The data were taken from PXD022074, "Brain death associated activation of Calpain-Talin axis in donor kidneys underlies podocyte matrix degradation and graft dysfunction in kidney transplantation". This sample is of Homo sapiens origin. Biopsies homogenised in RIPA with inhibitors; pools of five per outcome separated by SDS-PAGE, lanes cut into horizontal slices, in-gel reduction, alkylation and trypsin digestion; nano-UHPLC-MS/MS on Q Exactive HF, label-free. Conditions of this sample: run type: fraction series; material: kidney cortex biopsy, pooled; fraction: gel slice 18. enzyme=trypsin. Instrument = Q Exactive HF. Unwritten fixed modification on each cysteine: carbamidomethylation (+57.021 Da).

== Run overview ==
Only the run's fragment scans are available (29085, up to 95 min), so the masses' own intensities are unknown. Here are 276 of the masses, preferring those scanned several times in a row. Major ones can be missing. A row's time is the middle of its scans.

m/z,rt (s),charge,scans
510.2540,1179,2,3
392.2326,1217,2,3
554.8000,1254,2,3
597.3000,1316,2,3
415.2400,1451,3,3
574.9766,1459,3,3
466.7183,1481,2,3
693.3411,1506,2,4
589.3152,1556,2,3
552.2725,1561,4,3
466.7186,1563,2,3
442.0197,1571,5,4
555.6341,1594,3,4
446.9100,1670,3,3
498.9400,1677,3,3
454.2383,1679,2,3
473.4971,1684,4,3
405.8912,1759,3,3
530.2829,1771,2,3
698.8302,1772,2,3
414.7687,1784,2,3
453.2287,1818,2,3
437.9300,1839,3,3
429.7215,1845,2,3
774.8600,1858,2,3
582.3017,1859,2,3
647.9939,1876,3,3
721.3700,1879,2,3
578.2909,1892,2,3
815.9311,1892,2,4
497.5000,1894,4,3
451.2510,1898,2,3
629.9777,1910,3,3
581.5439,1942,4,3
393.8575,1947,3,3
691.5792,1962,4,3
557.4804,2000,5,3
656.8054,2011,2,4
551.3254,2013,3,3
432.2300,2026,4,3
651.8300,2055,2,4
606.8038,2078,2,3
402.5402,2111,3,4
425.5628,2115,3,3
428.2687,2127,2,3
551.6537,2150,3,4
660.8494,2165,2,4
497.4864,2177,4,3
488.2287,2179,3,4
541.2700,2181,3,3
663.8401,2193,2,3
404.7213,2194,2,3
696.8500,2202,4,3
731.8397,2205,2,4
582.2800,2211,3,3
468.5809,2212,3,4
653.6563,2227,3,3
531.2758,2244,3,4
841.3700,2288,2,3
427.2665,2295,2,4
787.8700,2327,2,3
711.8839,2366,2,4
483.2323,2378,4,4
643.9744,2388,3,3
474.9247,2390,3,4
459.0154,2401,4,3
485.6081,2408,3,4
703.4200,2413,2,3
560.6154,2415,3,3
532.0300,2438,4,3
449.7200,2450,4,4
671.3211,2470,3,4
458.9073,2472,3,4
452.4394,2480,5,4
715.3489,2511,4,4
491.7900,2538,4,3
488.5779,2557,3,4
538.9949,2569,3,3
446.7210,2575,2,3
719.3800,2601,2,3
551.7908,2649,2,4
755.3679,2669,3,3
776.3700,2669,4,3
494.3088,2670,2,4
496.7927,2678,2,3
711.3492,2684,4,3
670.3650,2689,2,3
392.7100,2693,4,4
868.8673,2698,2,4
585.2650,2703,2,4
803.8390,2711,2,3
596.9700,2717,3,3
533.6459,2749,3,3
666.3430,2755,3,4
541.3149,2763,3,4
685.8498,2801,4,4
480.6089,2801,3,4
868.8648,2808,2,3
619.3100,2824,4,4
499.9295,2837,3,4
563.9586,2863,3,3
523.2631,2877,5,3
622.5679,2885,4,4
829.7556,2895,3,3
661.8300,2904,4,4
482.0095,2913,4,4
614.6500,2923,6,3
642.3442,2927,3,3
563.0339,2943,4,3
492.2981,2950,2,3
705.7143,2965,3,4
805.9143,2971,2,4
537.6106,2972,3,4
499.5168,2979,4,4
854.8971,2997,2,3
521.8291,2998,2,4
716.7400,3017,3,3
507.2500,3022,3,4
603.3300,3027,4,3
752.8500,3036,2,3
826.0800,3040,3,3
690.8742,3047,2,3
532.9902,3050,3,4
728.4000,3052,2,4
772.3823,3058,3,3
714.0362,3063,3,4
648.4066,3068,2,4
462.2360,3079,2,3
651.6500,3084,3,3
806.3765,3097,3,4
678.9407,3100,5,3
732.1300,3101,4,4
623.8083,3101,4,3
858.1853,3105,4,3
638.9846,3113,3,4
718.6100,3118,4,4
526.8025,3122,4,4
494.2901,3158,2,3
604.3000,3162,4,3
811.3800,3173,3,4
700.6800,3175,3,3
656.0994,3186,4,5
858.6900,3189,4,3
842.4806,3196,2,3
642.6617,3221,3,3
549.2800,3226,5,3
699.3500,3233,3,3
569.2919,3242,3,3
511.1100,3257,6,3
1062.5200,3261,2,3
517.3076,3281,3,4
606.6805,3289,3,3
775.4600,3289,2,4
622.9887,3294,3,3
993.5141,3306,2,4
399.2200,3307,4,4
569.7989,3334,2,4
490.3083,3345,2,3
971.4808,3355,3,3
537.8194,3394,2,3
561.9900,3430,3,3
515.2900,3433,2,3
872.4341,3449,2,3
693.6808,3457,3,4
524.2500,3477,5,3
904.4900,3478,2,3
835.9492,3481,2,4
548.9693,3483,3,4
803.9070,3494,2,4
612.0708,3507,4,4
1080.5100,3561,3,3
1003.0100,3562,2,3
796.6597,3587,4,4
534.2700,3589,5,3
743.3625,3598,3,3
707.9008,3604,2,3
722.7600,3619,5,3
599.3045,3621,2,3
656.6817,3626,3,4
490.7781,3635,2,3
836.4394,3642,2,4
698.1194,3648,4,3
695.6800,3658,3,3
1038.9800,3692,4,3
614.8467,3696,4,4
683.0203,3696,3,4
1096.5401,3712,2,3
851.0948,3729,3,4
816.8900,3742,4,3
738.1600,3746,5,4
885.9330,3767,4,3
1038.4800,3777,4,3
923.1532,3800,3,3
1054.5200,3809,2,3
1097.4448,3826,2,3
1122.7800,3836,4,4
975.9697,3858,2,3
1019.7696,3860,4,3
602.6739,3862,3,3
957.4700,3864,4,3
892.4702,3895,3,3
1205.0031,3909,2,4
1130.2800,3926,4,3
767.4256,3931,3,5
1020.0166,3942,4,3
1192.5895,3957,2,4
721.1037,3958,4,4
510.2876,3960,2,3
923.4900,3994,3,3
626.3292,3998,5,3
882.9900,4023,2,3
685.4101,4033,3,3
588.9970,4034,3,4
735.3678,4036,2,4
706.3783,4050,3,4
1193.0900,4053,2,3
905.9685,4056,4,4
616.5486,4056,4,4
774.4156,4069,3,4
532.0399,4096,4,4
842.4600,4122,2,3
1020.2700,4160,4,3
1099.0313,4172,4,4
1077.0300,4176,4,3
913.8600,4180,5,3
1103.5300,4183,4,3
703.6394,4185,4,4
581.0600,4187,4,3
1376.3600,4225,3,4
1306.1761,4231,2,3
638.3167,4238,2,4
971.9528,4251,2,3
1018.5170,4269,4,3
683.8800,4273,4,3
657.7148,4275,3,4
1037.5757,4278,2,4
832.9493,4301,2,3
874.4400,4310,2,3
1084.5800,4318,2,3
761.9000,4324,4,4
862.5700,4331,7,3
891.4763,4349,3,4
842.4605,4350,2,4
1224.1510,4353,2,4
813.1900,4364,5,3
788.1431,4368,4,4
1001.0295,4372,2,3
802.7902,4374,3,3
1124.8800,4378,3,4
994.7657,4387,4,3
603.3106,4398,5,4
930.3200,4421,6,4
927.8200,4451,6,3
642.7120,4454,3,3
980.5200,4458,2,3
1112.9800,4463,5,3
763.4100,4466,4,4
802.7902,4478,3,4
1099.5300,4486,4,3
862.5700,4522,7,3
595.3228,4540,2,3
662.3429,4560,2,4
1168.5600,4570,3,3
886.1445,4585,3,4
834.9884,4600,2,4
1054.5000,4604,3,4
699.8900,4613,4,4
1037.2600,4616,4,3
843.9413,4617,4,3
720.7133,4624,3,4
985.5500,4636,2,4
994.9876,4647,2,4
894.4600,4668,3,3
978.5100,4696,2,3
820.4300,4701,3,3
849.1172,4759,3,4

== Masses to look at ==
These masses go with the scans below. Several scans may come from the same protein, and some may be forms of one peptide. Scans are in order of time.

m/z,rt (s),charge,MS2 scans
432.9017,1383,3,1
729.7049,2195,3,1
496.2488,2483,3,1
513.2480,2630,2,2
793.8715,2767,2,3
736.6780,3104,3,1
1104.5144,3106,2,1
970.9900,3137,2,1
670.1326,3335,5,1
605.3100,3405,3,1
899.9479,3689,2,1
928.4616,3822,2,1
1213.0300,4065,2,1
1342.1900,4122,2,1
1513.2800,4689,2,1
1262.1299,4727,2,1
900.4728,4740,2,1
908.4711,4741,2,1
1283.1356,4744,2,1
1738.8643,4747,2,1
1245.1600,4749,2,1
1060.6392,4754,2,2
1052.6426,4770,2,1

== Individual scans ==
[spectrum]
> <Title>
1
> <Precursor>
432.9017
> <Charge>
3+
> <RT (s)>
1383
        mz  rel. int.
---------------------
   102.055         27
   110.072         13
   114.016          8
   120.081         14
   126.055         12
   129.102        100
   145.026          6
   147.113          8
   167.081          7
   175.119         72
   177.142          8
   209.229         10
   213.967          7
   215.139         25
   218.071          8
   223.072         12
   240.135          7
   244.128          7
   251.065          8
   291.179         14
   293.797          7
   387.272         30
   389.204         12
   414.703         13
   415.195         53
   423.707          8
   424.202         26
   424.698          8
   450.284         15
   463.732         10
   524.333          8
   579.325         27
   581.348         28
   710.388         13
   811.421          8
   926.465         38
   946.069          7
Candidate sequences:
1. IEKDTEGHLVR 99%
From: Na(+)/H(+) exchange regulatory cofactor NHE-RF3 (PDZK1, Q5T2W1)
Annotated peaks: 102.055 (immonium E); 110.072 (immonium H); 175.119 (y1); 215.139 (a2); 291.179 (y5 2+); 387.272 (y3); 463.732 (y8 2+); 524.333 (y4); 581.348 (y5); 710.388 (y6); 926.465 (y8)

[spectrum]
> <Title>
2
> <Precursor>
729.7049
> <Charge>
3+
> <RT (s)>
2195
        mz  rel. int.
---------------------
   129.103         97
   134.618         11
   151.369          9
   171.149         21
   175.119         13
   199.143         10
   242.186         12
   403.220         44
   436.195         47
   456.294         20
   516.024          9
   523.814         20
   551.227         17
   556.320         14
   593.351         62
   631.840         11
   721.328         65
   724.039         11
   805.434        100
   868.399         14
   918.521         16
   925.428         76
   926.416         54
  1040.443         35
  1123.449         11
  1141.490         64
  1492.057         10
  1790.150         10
Candidate sequences:
1. VVTRHPDLKTDGFGIDTCR 99%
From: Calpain small subunit 1 (CAPNS1, P04632)
Annotated peaks: 171.149 (a2); 175.119 (y1); 199.143 (b2); 242.186 (int LK); 403.220 (b7 2+); 436.195 (y3); 456.294 (b4); 523.814 (b9 2+); 551.227 (y4); 593.351 (b5); 631.840 (b11 2+); 721.328 (y6); 724.039 (p-NH3 3+); 805.434 (b7); 868.399 (y7); 918.521 (b8); 925.428 (y8); 1040.443 (y9); 1141.490 (y10)

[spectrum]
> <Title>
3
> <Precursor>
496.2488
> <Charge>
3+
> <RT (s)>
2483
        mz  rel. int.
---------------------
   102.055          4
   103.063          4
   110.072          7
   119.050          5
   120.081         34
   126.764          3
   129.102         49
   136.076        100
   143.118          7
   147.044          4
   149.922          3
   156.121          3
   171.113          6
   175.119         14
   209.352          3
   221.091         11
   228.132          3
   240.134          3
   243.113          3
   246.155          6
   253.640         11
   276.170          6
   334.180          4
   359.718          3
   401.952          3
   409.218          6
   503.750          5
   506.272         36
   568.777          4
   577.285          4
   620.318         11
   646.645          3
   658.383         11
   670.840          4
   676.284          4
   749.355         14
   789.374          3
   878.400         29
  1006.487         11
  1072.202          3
Candidate sequences:
1. YGLFKEENPYAR 99%
From: Pituitary tumor-transforming gene 1 protein-interacting protein (PTTG1IP, P53801)
Annotated peaks: 102.055 (immonium E); 120.081 (immonium F); 136.076 (immonium Y); 143.118 (int GL-CO); 171.113 (int GL); 175.119 (y1); 221.091 (b2); 246.155 (y2); 253.640 (y4 2+); 276.170 (int FK); 334.180 (b3); 409.218 (y3); 503.750 (y8 2+); 506.272 (y4); 568.777 (y9-NH3 2+); 577.285 (y9 2+); 620.318 (y5); 749.355 (y6); 878.400 (y7); 1006.487 (y8)

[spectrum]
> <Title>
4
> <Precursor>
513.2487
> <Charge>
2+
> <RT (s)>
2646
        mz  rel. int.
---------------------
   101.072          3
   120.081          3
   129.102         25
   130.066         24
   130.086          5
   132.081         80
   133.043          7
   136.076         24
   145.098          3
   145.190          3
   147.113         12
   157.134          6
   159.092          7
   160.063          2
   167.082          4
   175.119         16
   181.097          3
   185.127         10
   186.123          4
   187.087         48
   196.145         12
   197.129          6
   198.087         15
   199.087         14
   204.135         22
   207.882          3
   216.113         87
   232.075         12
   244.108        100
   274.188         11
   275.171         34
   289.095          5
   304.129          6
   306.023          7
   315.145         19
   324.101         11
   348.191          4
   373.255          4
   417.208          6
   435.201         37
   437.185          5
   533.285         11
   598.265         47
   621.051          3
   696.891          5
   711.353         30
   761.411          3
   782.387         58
Candidate sequences:
1. GWALYCAGK 99%
From: Sepiapterin reductase (SPR, P35270)
Annotated peaks: 129.102 (y1-H2O); 130.086 (y1-NH3); 133.043 (immonium C(cam)); 136.076 (immonium Y); 147.113 (y1); 157.134 (int AL-CO); 159.092 (immonium W); 185.127 (int AL); 186.123 (y2-H2O); 204.135 (y2); 216.113 (a2); 232.075 (int CA); 244.108 (b2); 275.171 (y3); 289.095 (int CAG); 315.145 (b3); 324.101 (int YC); 348.191 (int ALY); 435.201 (y4); 437.185 (int LYC); 598.265 (y5); 711.353 (y6); 782.387 (y7)

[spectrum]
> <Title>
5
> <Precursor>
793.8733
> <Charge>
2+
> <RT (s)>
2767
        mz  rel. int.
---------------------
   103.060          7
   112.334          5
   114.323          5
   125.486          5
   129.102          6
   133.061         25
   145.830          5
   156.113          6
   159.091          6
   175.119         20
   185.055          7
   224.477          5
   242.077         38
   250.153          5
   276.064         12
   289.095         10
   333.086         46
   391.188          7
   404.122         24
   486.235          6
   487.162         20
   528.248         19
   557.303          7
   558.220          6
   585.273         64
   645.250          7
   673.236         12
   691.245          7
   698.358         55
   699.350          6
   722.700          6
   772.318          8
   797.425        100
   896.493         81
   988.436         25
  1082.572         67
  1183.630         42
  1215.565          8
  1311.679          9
Candidate sequences:
1. DCGATWVVLGHSER 99%
From: Triosephosphate isomerase (TPI1, P60174)
Annotated peaks: 159.091 (immonium W); 175.119 (y1); 276.064 (b2); 289.095 (int CGA); 333.086 (b3); 391.188 (y3); 404.122 (b4); 487.162 (b5-H2O); 528.248 (y4); 585.273 (y5); 673.236 (b6-H2O); 691.245 (b6); 698.358 (y6); 797.425 (y7); 896.493 (y8); 1082.572 (y9); 1183.630 (y10); 1311.679 (y12)

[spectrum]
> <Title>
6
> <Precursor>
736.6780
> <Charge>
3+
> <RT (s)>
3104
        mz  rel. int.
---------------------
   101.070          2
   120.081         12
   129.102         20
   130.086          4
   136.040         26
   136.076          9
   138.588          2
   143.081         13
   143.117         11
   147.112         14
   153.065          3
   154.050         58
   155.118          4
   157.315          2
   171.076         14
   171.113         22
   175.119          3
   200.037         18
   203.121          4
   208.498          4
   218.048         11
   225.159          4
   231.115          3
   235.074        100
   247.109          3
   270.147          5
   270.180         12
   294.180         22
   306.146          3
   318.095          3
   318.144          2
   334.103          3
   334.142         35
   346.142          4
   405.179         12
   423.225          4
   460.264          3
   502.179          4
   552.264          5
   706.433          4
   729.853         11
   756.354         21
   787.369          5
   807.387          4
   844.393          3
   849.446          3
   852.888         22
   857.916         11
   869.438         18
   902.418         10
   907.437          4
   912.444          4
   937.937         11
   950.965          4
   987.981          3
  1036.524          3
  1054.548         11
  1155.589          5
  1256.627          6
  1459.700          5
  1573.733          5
Candidate sequences:
1. SM[Oxidation]VAVMDSDTTGKLGFEEFK 99%
From: Calpain small subunit 1 (CAPNS1, P04632)
Annotated peaks: 120.081 (immonium F); 129.102 (y1-H2O); 130.086 (y1-NH3); 143.117 (int VA-CO); 147.112 (y1); 171.076 (b2-CH4SO); 171.113 (int VA); 203.121 (int VM-CO); 231.115 (int VM); 235.074 (b2); 247.109 (int M[Oxidation]V); 270.180 (int VAV); 294.180 (y2); 306.146 (a3); 334.103 (int MDS); 334.142 (b3); 346.142 (int VMD); 405.179 (b4); 423.225 (y3); 552.264 (y4); 729.853 (y13 2+); 756.354 (y6); 787.369 (y14 2+); 852.888 (y15 2+); 869.438 (y7); 902.418 (y16 2+); 937.937 (y17 2+); 1054.548 (y9); 1155.589 (y10); 1573.733 (y14)

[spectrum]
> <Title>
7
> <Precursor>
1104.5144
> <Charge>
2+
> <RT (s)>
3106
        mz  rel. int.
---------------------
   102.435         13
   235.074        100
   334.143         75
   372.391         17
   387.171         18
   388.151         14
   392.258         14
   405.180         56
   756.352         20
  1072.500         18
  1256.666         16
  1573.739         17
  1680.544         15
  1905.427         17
The same neutral mass as scan 6, in a different charge state and at about the same time. Recurring here: scan 6's b2, b3, b4, y6 and y14.
Candidate sequences:
1. SM[Oxidation]VAVMDSDTTGKLGFEEFK 90%
From: Calpain small subunit 1 (CAPNS1, P04632)
Annotated peaks: 235.074 (b2); 334.143 (b3); 387.171 (b4-H2O); 405.180 (b4); 756.352 (y6); 1256.666 (y11); 1573.739 (y14)

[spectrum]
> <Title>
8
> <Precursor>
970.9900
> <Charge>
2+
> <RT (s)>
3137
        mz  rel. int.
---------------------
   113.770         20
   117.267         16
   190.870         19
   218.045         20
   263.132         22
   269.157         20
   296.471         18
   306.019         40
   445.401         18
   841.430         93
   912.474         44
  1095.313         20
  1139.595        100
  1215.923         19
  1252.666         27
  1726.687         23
Candidate sequences:
1. LEDTTELGGLAPNCPVVR 60%
2. other 40%
From: Type I iodothyronine deiodinase (DIO1, P49895), if the peptide is right
Annotated peaks: 841.430 (y7); 912.474 (y8); 1139.595 (y11); 1252.666 (y12)

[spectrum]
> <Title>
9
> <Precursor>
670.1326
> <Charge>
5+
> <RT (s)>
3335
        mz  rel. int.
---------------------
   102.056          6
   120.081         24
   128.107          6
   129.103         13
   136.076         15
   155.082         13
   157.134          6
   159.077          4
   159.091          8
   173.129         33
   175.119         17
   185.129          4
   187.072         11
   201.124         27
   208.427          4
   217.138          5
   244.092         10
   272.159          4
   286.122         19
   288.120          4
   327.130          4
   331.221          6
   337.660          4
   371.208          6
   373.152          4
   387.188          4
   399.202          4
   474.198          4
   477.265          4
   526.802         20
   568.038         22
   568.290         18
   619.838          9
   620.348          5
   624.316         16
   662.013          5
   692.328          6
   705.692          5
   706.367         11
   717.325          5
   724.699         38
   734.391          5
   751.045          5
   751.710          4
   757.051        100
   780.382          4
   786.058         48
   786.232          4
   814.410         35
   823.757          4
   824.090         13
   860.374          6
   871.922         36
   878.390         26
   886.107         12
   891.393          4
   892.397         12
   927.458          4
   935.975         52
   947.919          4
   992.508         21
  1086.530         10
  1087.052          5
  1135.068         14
Candidate sequences:
1. VTN[Deamidated]GAFTGEISPGMIKDCGATWVVLGHSERR 90%
From: Triosephosphate isomerase (TPI1, P60174)
Annotated peaks: 102.056 (immonium E); 120.081 (immonium F); 155.082 (int PG); 159.077 (int TG); 159.091 (immonium W); 173.129 (a2); 175.119 (y1); 187.072 (int GE); 201.124 (b2); 244.092 (int N[Deamidated]GA); 286.122 (int PGM); 288.120 (int TGE); 331.221 (y2); 373.152 (int SPGM); 387.188 (int GEIS); 477.265 (y8 2+); 526.802 (y9 2+); 619.838 (y10 2+); 624.316 (y16 3+); 662.013 (y17 3+); 692.328 (b7); 705.692 (y18 3+); 724.699 (y19 3+); 734.391 (y13 2+); 757.051 (y20 3+); 786.058 (y21 3+); 814.410 (y14 2+); 823.757 (y22 3+); 860.374 (b9-H2O); 871.922 (y15 2+); 878.390 (b9); 927.458 (y16-NH3 2+); 935.975 (y16 2+); 992.508 (y17 2+); 1086.530 (y19 2+); 1135.068 (y20 2+)

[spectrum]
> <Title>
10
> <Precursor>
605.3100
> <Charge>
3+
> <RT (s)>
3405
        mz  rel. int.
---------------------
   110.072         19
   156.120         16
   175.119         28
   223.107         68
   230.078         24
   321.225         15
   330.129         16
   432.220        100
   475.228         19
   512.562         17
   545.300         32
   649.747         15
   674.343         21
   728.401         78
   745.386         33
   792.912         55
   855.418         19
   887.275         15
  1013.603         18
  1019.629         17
Candidate sequences:
1. NDEALRQLEAELGAER 90%
From: Sepiapterin reductase (SPR, P35270)
Annotated peaks: 175.119 (y1); 230.078 (b2); 330.129 (int EAE); 432.220 (y4); 545.300 (y5); 674.343 (y6); 728.401 (y13 2+); 745.386 (y7); 792.912 (y14 2+)

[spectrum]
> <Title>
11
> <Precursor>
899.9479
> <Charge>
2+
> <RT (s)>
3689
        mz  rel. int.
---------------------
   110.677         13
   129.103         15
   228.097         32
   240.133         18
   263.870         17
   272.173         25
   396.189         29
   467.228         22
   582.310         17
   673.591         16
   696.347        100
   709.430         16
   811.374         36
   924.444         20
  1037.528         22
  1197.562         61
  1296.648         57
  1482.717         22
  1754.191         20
Candidate sequences:
1. KGVYM[Oxidation]TDITPQGVAM[Oxidation]R 60%
2. other 40%
From: Na(+)/H(+) exchange regulatory cofactor NHE-RF3 (PDZK1, Q5T2W1) (or a close relative), if the peptide is right
Annotated peaks: 696.347 (b6); 811.374 (b7); 924.444 (b8)

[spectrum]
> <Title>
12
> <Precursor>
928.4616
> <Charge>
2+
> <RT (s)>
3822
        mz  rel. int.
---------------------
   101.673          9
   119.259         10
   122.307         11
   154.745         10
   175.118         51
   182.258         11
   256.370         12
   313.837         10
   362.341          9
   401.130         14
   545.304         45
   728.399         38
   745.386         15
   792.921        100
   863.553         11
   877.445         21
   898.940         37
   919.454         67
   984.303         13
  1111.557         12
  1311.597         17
Candidate sequences:
1. [Acetyl]-NDEALRQLEAELGAER 35%
2. other 65%
From: Sepiapterin reductase (SPR, P35270), if the peptide is right
Annotated peaks: 175.118 (y1); 401.130 (b3); 545.304 (y5); 728.399 (y13 2+); 745.386 (y7); 792.921 (y14 2+); 919.454 (p-H2O 2+)

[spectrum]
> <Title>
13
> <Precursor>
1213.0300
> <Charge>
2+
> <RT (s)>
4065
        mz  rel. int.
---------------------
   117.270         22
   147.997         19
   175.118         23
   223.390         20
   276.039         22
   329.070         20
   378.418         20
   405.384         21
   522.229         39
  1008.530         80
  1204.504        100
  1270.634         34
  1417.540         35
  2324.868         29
Candidate sequences:
1. RYSDESGNMDFDNFISCLVR 60%
2. other 40%
From: Calpain small subunit 1 (CAPNS1, P04632), if the peptide is right
Annotated peaks: 175.118 (y1); 522.229 (b4); 1008.530 (y8); 1204.504 (p-NH3 2+); 1270.634 (y10); 1417.540 (b12)

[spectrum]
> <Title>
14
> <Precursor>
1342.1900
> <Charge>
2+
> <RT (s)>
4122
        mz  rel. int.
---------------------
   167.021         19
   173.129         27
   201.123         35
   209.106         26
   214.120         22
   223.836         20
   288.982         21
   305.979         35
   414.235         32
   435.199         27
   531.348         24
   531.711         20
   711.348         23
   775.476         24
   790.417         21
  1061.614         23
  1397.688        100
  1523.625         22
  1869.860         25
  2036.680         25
Candidate sequences:
1. TVVNISSLCALQPFKGWALYCAGK 60%
2. other 40%
From: Sepiapterin reductase (SPR, P35270), if the peptide is right
Annotated peaks: 173.129 (a2); 201.123 (b2); 214.120 (int VN); 414.235 (b4); 435.199 (y4); 711.348 (y6); 1397.688 (y12)

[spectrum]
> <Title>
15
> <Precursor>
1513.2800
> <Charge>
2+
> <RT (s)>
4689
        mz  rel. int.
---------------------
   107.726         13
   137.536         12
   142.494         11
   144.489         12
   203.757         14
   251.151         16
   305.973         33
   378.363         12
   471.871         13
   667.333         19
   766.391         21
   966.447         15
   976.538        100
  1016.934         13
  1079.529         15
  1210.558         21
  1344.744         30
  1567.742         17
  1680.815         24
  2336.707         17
Candidate sequences:
1. HVEGLSEEAIM[Oxidation]ELNLPTGIPIVYELDK 60%
2. other 40%
From: Probable phosphoglycerate mutase 4 (PGAM4, Q8N0Y7), if the peptide is right
Annotated peaks: 667.333 (y5); 766.391 (y6); 976.538 (y8); 1344.744 (y12)

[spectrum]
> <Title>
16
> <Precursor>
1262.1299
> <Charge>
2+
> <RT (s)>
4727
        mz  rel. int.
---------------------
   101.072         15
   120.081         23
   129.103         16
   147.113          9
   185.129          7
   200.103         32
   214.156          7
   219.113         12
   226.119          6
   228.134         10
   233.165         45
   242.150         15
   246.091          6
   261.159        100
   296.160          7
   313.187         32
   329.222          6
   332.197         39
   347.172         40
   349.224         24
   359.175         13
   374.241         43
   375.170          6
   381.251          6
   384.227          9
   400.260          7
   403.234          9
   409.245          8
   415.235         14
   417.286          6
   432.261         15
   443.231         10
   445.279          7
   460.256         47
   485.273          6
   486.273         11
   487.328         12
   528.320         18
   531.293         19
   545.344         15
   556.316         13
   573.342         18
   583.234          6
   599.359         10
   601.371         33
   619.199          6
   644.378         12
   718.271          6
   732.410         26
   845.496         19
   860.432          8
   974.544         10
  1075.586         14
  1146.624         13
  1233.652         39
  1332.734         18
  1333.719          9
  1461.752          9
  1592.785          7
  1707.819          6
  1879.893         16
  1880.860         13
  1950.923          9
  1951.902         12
Candidate sequences:
1. LFAQLAGDDMEVSATELMNILNK 99%
From: Calpain small subunit 1 (CAPNS1, P04632)
Annotated peaks: 101.072 (immonium Q); 120.081 (immonium F); 129.103 (y1-H2O); 147.113 (y1); 185.129 (int LA); 200.103 (int AQ); 214.156 (int QL-CO); 219.113 (int FA); 228.134 (int NI); 233.165 (a2); 242.150 (int QL); 246.091 (int MN); 261.159 (b2); 313.187 (int AQL); 332.197 (b3); 347.172 (int FAQ); 359.175 (int LMN); 374.241 (y3); 384.227 (int AQLA); 432.261 (a4); 443.231 (b4-NH3); 460.256 (b4); 487.328 (y4); 545.344 (a5); 556.316 (b5-NH3); 573.342 (b5); 601.371 (y5); 644.378 (b6); 732.410 (y6); 845.496 (y7); 974.544 (y8); 1075.586 (y9); 1146.624 (y10); 1233.652 (y11); 1332.734 (y12); 1461.752 (y13); 1592.785 (y14); 1707.819 (y15); 1879.893 (y17); 1950.923 (y18)

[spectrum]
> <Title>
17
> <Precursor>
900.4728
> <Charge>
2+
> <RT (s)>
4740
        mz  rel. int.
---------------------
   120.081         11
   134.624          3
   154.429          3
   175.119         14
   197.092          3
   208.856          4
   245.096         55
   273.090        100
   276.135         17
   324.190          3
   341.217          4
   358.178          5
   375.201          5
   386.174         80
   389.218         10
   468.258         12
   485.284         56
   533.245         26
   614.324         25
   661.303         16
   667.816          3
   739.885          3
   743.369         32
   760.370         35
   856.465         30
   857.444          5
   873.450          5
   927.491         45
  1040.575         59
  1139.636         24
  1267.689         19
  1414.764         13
Candidate sequences:
1. [Delta:H(2)C(2)]-DMLFQVLALEEPNVR 85%
2. other 15%
From: Sepiapterin reductase (SPR, P35270)
Annotated peaks: 120.081 (immonium F); 175.119 (y1); 245.096 (a2); 273.090 (b2); 276.135 (int FQ); 341.217 (int QVL); 358.178 (a3); 375.201 (int FQV); 386.174 (b3); 389.218 (int LFQ); 468.258 (y4-NH3); 485.284 (y4); 533.245 (b4); 614.324 (y5); 661.303 (b5); 743.369 (y6); 760.370 (b6); 856.465 (y7); 873.450 (b7); 927.491 (y8); 1040.575 (y9); 1139.636 (y10); 1267.689 (y11); 1414.764 (y12)

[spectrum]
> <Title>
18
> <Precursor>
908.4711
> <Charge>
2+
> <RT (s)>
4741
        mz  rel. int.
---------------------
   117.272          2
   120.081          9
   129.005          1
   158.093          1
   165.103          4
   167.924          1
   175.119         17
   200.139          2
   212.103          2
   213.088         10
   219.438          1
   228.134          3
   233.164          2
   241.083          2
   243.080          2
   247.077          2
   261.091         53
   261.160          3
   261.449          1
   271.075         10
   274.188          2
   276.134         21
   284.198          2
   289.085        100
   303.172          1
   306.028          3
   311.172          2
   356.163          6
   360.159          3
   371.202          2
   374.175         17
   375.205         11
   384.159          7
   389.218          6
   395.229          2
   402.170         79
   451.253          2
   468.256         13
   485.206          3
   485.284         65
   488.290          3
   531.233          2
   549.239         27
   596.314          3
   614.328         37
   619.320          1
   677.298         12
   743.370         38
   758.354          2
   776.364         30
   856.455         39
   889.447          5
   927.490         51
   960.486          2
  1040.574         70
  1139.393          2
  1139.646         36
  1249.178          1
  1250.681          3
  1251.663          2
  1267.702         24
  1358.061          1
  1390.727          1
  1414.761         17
Relative to scan 17, this peptide measures about 16.00 Da heavier. Shared peaks include scan 17's y5, y6, y7, y8, y9, y10, y11 and y12. Moved by the same mass: scan 17's b2 to 289.085, b3 to 402.170, b4 to 549.239, b5 to 677.298, b6 to 776.364.
Candidate sequences:
1. [Acetyl]-DMLFQVLALEEPNVR 70%
2. other 30%
From: Sepiapterin reductase (SPR, P35270), if the peptide is right
Annotated peaks: 120.081 (immonium F); 158.093 (y1-NH3); 175.119 (y1); 200.139 (int QV-CO); 212.103 (int PN); 228.134 (int QV); 233.164 (int LF-CO); 261.091 (a2); 261.160 (int LF); 271.075 (b2-H2O); 274.188 (y2); 276.134 (int FQ); 284.198 (int VLA); 289.085 (b2); 311.172 (int PNV); 371.202 (y3-NH3); 374.175 (a3); 375.205 (int FQV); 384.159 (b3-H2O); 389.218 (int LFQ); 402.170 (b3); 468.256 (y4-NH3); 485.284 (y4); 488.290 (int LFQV); 531.233 (b4-H2O); 549.239 (b4); 596.314 (y5-H2O); 614.328 (y5); 677.298 (b5); 743.370 (y6); 758.354 (b6-H2O); 776.364 (b6); 856.455 (y7); 889.447 (b7); 927.490 (y8); 960.486 (b8); 1040.574 (y9); 1139.646 (y10); 1250.681 (y11-NH3); 1267.702 (y11); 1414.761 (y12)

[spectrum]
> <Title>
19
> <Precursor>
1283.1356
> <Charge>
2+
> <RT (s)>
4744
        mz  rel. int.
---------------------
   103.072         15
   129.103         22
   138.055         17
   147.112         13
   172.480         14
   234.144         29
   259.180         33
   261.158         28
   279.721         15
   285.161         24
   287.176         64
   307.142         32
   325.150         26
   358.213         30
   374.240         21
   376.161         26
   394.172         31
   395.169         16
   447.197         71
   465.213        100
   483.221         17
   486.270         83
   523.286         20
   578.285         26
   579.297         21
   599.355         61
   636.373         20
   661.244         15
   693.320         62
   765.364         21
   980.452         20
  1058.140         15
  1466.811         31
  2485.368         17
Candidate sequences:
1. [Delta:H(2)C(2)]-LFAQLAGDDMEVSATELM[Oxidation]NILNK 25%
2. [Delta:H(2)C(2)]-LFAQLAGDDM[Oxidation]EVSATELMNILNK 15%
3. other 60%
The doubt is over which residue is modified.
From: Calpain small subunit 1 (CAPNS1, P04632), if the peptide is right
Annotated peaks (best match): 129.103 (y1-H2O); 147.112 (y1); 259.180 (a2); 261.158 (y2); 287.176 (b2); 358.213 (b3); 374.240 (y3); 486.270 (b4); 599.355 (b5)

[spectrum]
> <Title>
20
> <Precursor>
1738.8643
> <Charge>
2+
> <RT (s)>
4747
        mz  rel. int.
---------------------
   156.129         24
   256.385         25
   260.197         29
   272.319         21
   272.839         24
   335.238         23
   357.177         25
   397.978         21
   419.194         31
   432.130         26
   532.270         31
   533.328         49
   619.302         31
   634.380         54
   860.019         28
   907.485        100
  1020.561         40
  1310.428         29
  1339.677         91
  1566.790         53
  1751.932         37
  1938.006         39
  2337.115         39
Candidate sequences:
1. GFVDLSDSTQVNNYWALNLTSMLCLTSSVLK 90%
From: Sepiapterin reductase (SPR, P35270)
Annotated peaks: 260.197 (y2); 419.194 (b4); 532.270 (b5); 533.328 (y5); 619.302 (b6); 634.380 (y6); 907.485 (y8); 1020.561 (y9); 1339.677 (y12); 1566.790 (y14)

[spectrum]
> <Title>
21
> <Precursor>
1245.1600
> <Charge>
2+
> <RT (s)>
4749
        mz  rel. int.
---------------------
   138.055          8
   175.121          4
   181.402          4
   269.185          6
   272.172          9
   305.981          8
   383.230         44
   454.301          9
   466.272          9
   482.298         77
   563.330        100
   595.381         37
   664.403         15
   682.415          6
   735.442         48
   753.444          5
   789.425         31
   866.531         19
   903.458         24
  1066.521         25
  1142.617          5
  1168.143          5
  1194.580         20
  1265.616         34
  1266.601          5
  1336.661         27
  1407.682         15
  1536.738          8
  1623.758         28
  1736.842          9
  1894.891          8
Candidate sequences:
1. [Acetyl]-ILGGVISAISEAAAQYNPEPPPPR 90%
From: Calpain small subunit 1 (CAPNS1, P04632)
Annotated peaks: 175.121 (y1); 269.185 (b2); 272.172 (y2); 383.230 (b4); 454.301 (a5); 466.272 (y4); 482.298 (b5); 563.330 (y5); 595.381 (b6); 664.403 (b7-H2O); 682.415 (b7); 735.442 (b8-H2O); 753.444 (b8); 789.425 (y7); 866.531 (b9); 903.458 (y8); 1066.521 (y9); 1194.580 (y10); 1265.616 (y11); 1336.661 (y12); 1407.682 (y13); 1536.738 (y14); 1623.758 (y15); 1736.842 (y16)

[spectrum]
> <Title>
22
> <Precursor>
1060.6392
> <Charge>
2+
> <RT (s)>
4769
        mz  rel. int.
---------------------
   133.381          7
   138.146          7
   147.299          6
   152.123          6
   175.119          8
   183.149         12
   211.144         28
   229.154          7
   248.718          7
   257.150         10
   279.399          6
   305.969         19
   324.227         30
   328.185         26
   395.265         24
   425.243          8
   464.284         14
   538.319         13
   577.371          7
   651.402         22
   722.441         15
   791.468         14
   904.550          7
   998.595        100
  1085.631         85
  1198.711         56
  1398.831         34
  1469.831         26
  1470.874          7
Candidate sequences:
1. [Acetyl]-TLAPLLASLLSPGSVLVLSAR 90%
From: Sepiapterin reductase (SPR, P35270)
Annotated peaks: 175.119 (y1); 183.149 (int PL-CO); 211.144 (int PL); 229.154 (a2); 257.150 (b2); 324.227 (int PLL); 328.185 (b3); 395.265 (int LAPL); 425.243 (b4); 538.319 (b5); 651.402 (b6); 722.441 (b7); 791.468 (b8-H2O); 904.550 (b9-H2O); 998.595 (y10); 1085.631 (y11); 1198.711 (y12); 1398.831 (y14)

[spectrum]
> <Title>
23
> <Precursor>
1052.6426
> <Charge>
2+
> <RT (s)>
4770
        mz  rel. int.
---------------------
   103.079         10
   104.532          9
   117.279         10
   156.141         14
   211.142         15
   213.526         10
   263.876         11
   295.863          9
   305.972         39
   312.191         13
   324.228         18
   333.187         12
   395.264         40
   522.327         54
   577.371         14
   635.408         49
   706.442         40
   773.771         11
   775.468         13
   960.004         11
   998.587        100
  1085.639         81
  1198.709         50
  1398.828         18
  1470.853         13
Candidate sequences:
1. [Delta:H(2)C(2)]-TLAPLLASLLSPGSVLVLSAR 40%
2. other 60%
From: Sepiapterin reductase (SPR, P35270), if the peptide is right
Annotated peaks: 211.142 (int PL); 312.191 (b3); 324.228 (int PLL); 333.187 (y3); 395.264 (int LAPL); 522.327 (b5); 635.408 (b6); 706.442 (b7); 775.468 (b8-H2O); 998.587 (y10); 1085.639 (y11); 1198.709 (y12); 1398.828 (y14)

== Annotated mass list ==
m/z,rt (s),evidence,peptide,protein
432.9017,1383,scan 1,IEKDTEGHLVR,PDZK1
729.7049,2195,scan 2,VVTRHPDLKTDGFGIDTCR,CAPNS1
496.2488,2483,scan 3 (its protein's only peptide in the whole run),YGLFKEENPYAR,PTTG1IP (rests on one peptide)
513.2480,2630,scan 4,GWALYCAGK,SPR
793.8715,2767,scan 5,DCGATWVVLGHSER,TPI1
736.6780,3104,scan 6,SM[Oxidation]VAVMDSDTTGKLGFEEFK,CAPNS1
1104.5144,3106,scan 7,SM[Oxidation]VAVMDSDTTGKLGFEEFK,CAPNS1
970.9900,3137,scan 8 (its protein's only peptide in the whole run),LEDTTELGGLAPNCPVVR (uncertain),"DIO1, if the peptide is right (rests on one peptide)"
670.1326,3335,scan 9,VTN[Deamidated]GAFTGEISPGMIKDCGATWVVLGHSERR,TPI1
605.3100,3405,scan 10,NDEALRQLEAELGAER,SPR
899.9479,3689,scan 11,KGVYM[Oxidation]TDITPQGVAM[Oxidation]R (uncertain),"PDZK1 (or a close relative), if the peptide is right"
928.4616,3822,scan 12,[Acetyl]-NDEALRQLEAELGAER (only a guess),"SPR, if the peptide is right"
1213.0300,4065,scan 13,RYSDESGNMDFDNFISCLVR (uncertain),"CAPNS1, if the peptide is right"
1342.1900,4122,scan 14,TVVNISSLCALQPFKGWALYCAGK (uncertain),"SPR, if the peptide is right"
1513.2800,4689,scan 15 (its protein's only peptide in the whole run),HVEGLSEEAIM[Oxidation]ELNLPTGIPIVYELDK (uncertain),"PGAM4, if the peptide is right (rests on one peptide)"
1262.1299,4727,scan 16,LFAQLAGDDMEVSATELMNILNK,CAPNS1
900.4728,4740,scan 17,[Delta:H(2)C(2)]-DMLFQVLALEEPNVR,SPR
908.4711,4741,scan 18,[Acetyl]-DMLFQVLALEEPNVR (uncertain),"SPR, if the peptide is right"
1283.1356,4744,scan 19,[Delta:H(2)C(2)]-LFAQLAGDDMEVSATELM[Oxidation]NILNK (only a guess),"CAPNS1, if the peptide is right"
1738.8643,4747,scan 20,GFVDLSDSTQVNNYWALNLTSMLCLTSSVLK,SPR
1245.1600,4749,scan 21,[Acetyl]-ILGGVISAISEAAAQYNPEPPPPR,CAPNS1
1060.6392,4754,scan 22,[Acetyl]-TLAPLLASLLSPGSVLVLSAR,SPR
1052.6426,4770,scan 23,[Delta:H(2)C(2)]-TLAPLLASLLSPGSVLVLSAR (only a guess),"SPR, if the peptide is right"

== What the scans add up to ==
- Scans 2, 6, 7, 16 and 21: 4 peptides of Calpain small subunit 1 (CAPNS1, P04632). These scans cover residues 61-84 and 104-165 of its 268 residues. Scans 13 and 19 may belong here too.
- Scans 4, 10, 17, 20 and 22: 5 peptides of Sepiapterin reductase (SPR, P35270). These scans cover residues 22-58, 110-140, 166-174 and 178-192 of its 261 residues. Scans 12, 14, 18 and 23 may belong here too.
- Scans 5 and 9: 2 peptides of Triosephosphate isomerase (TPI1, P60174). These scans cover residues 70-100 of its 249 residues.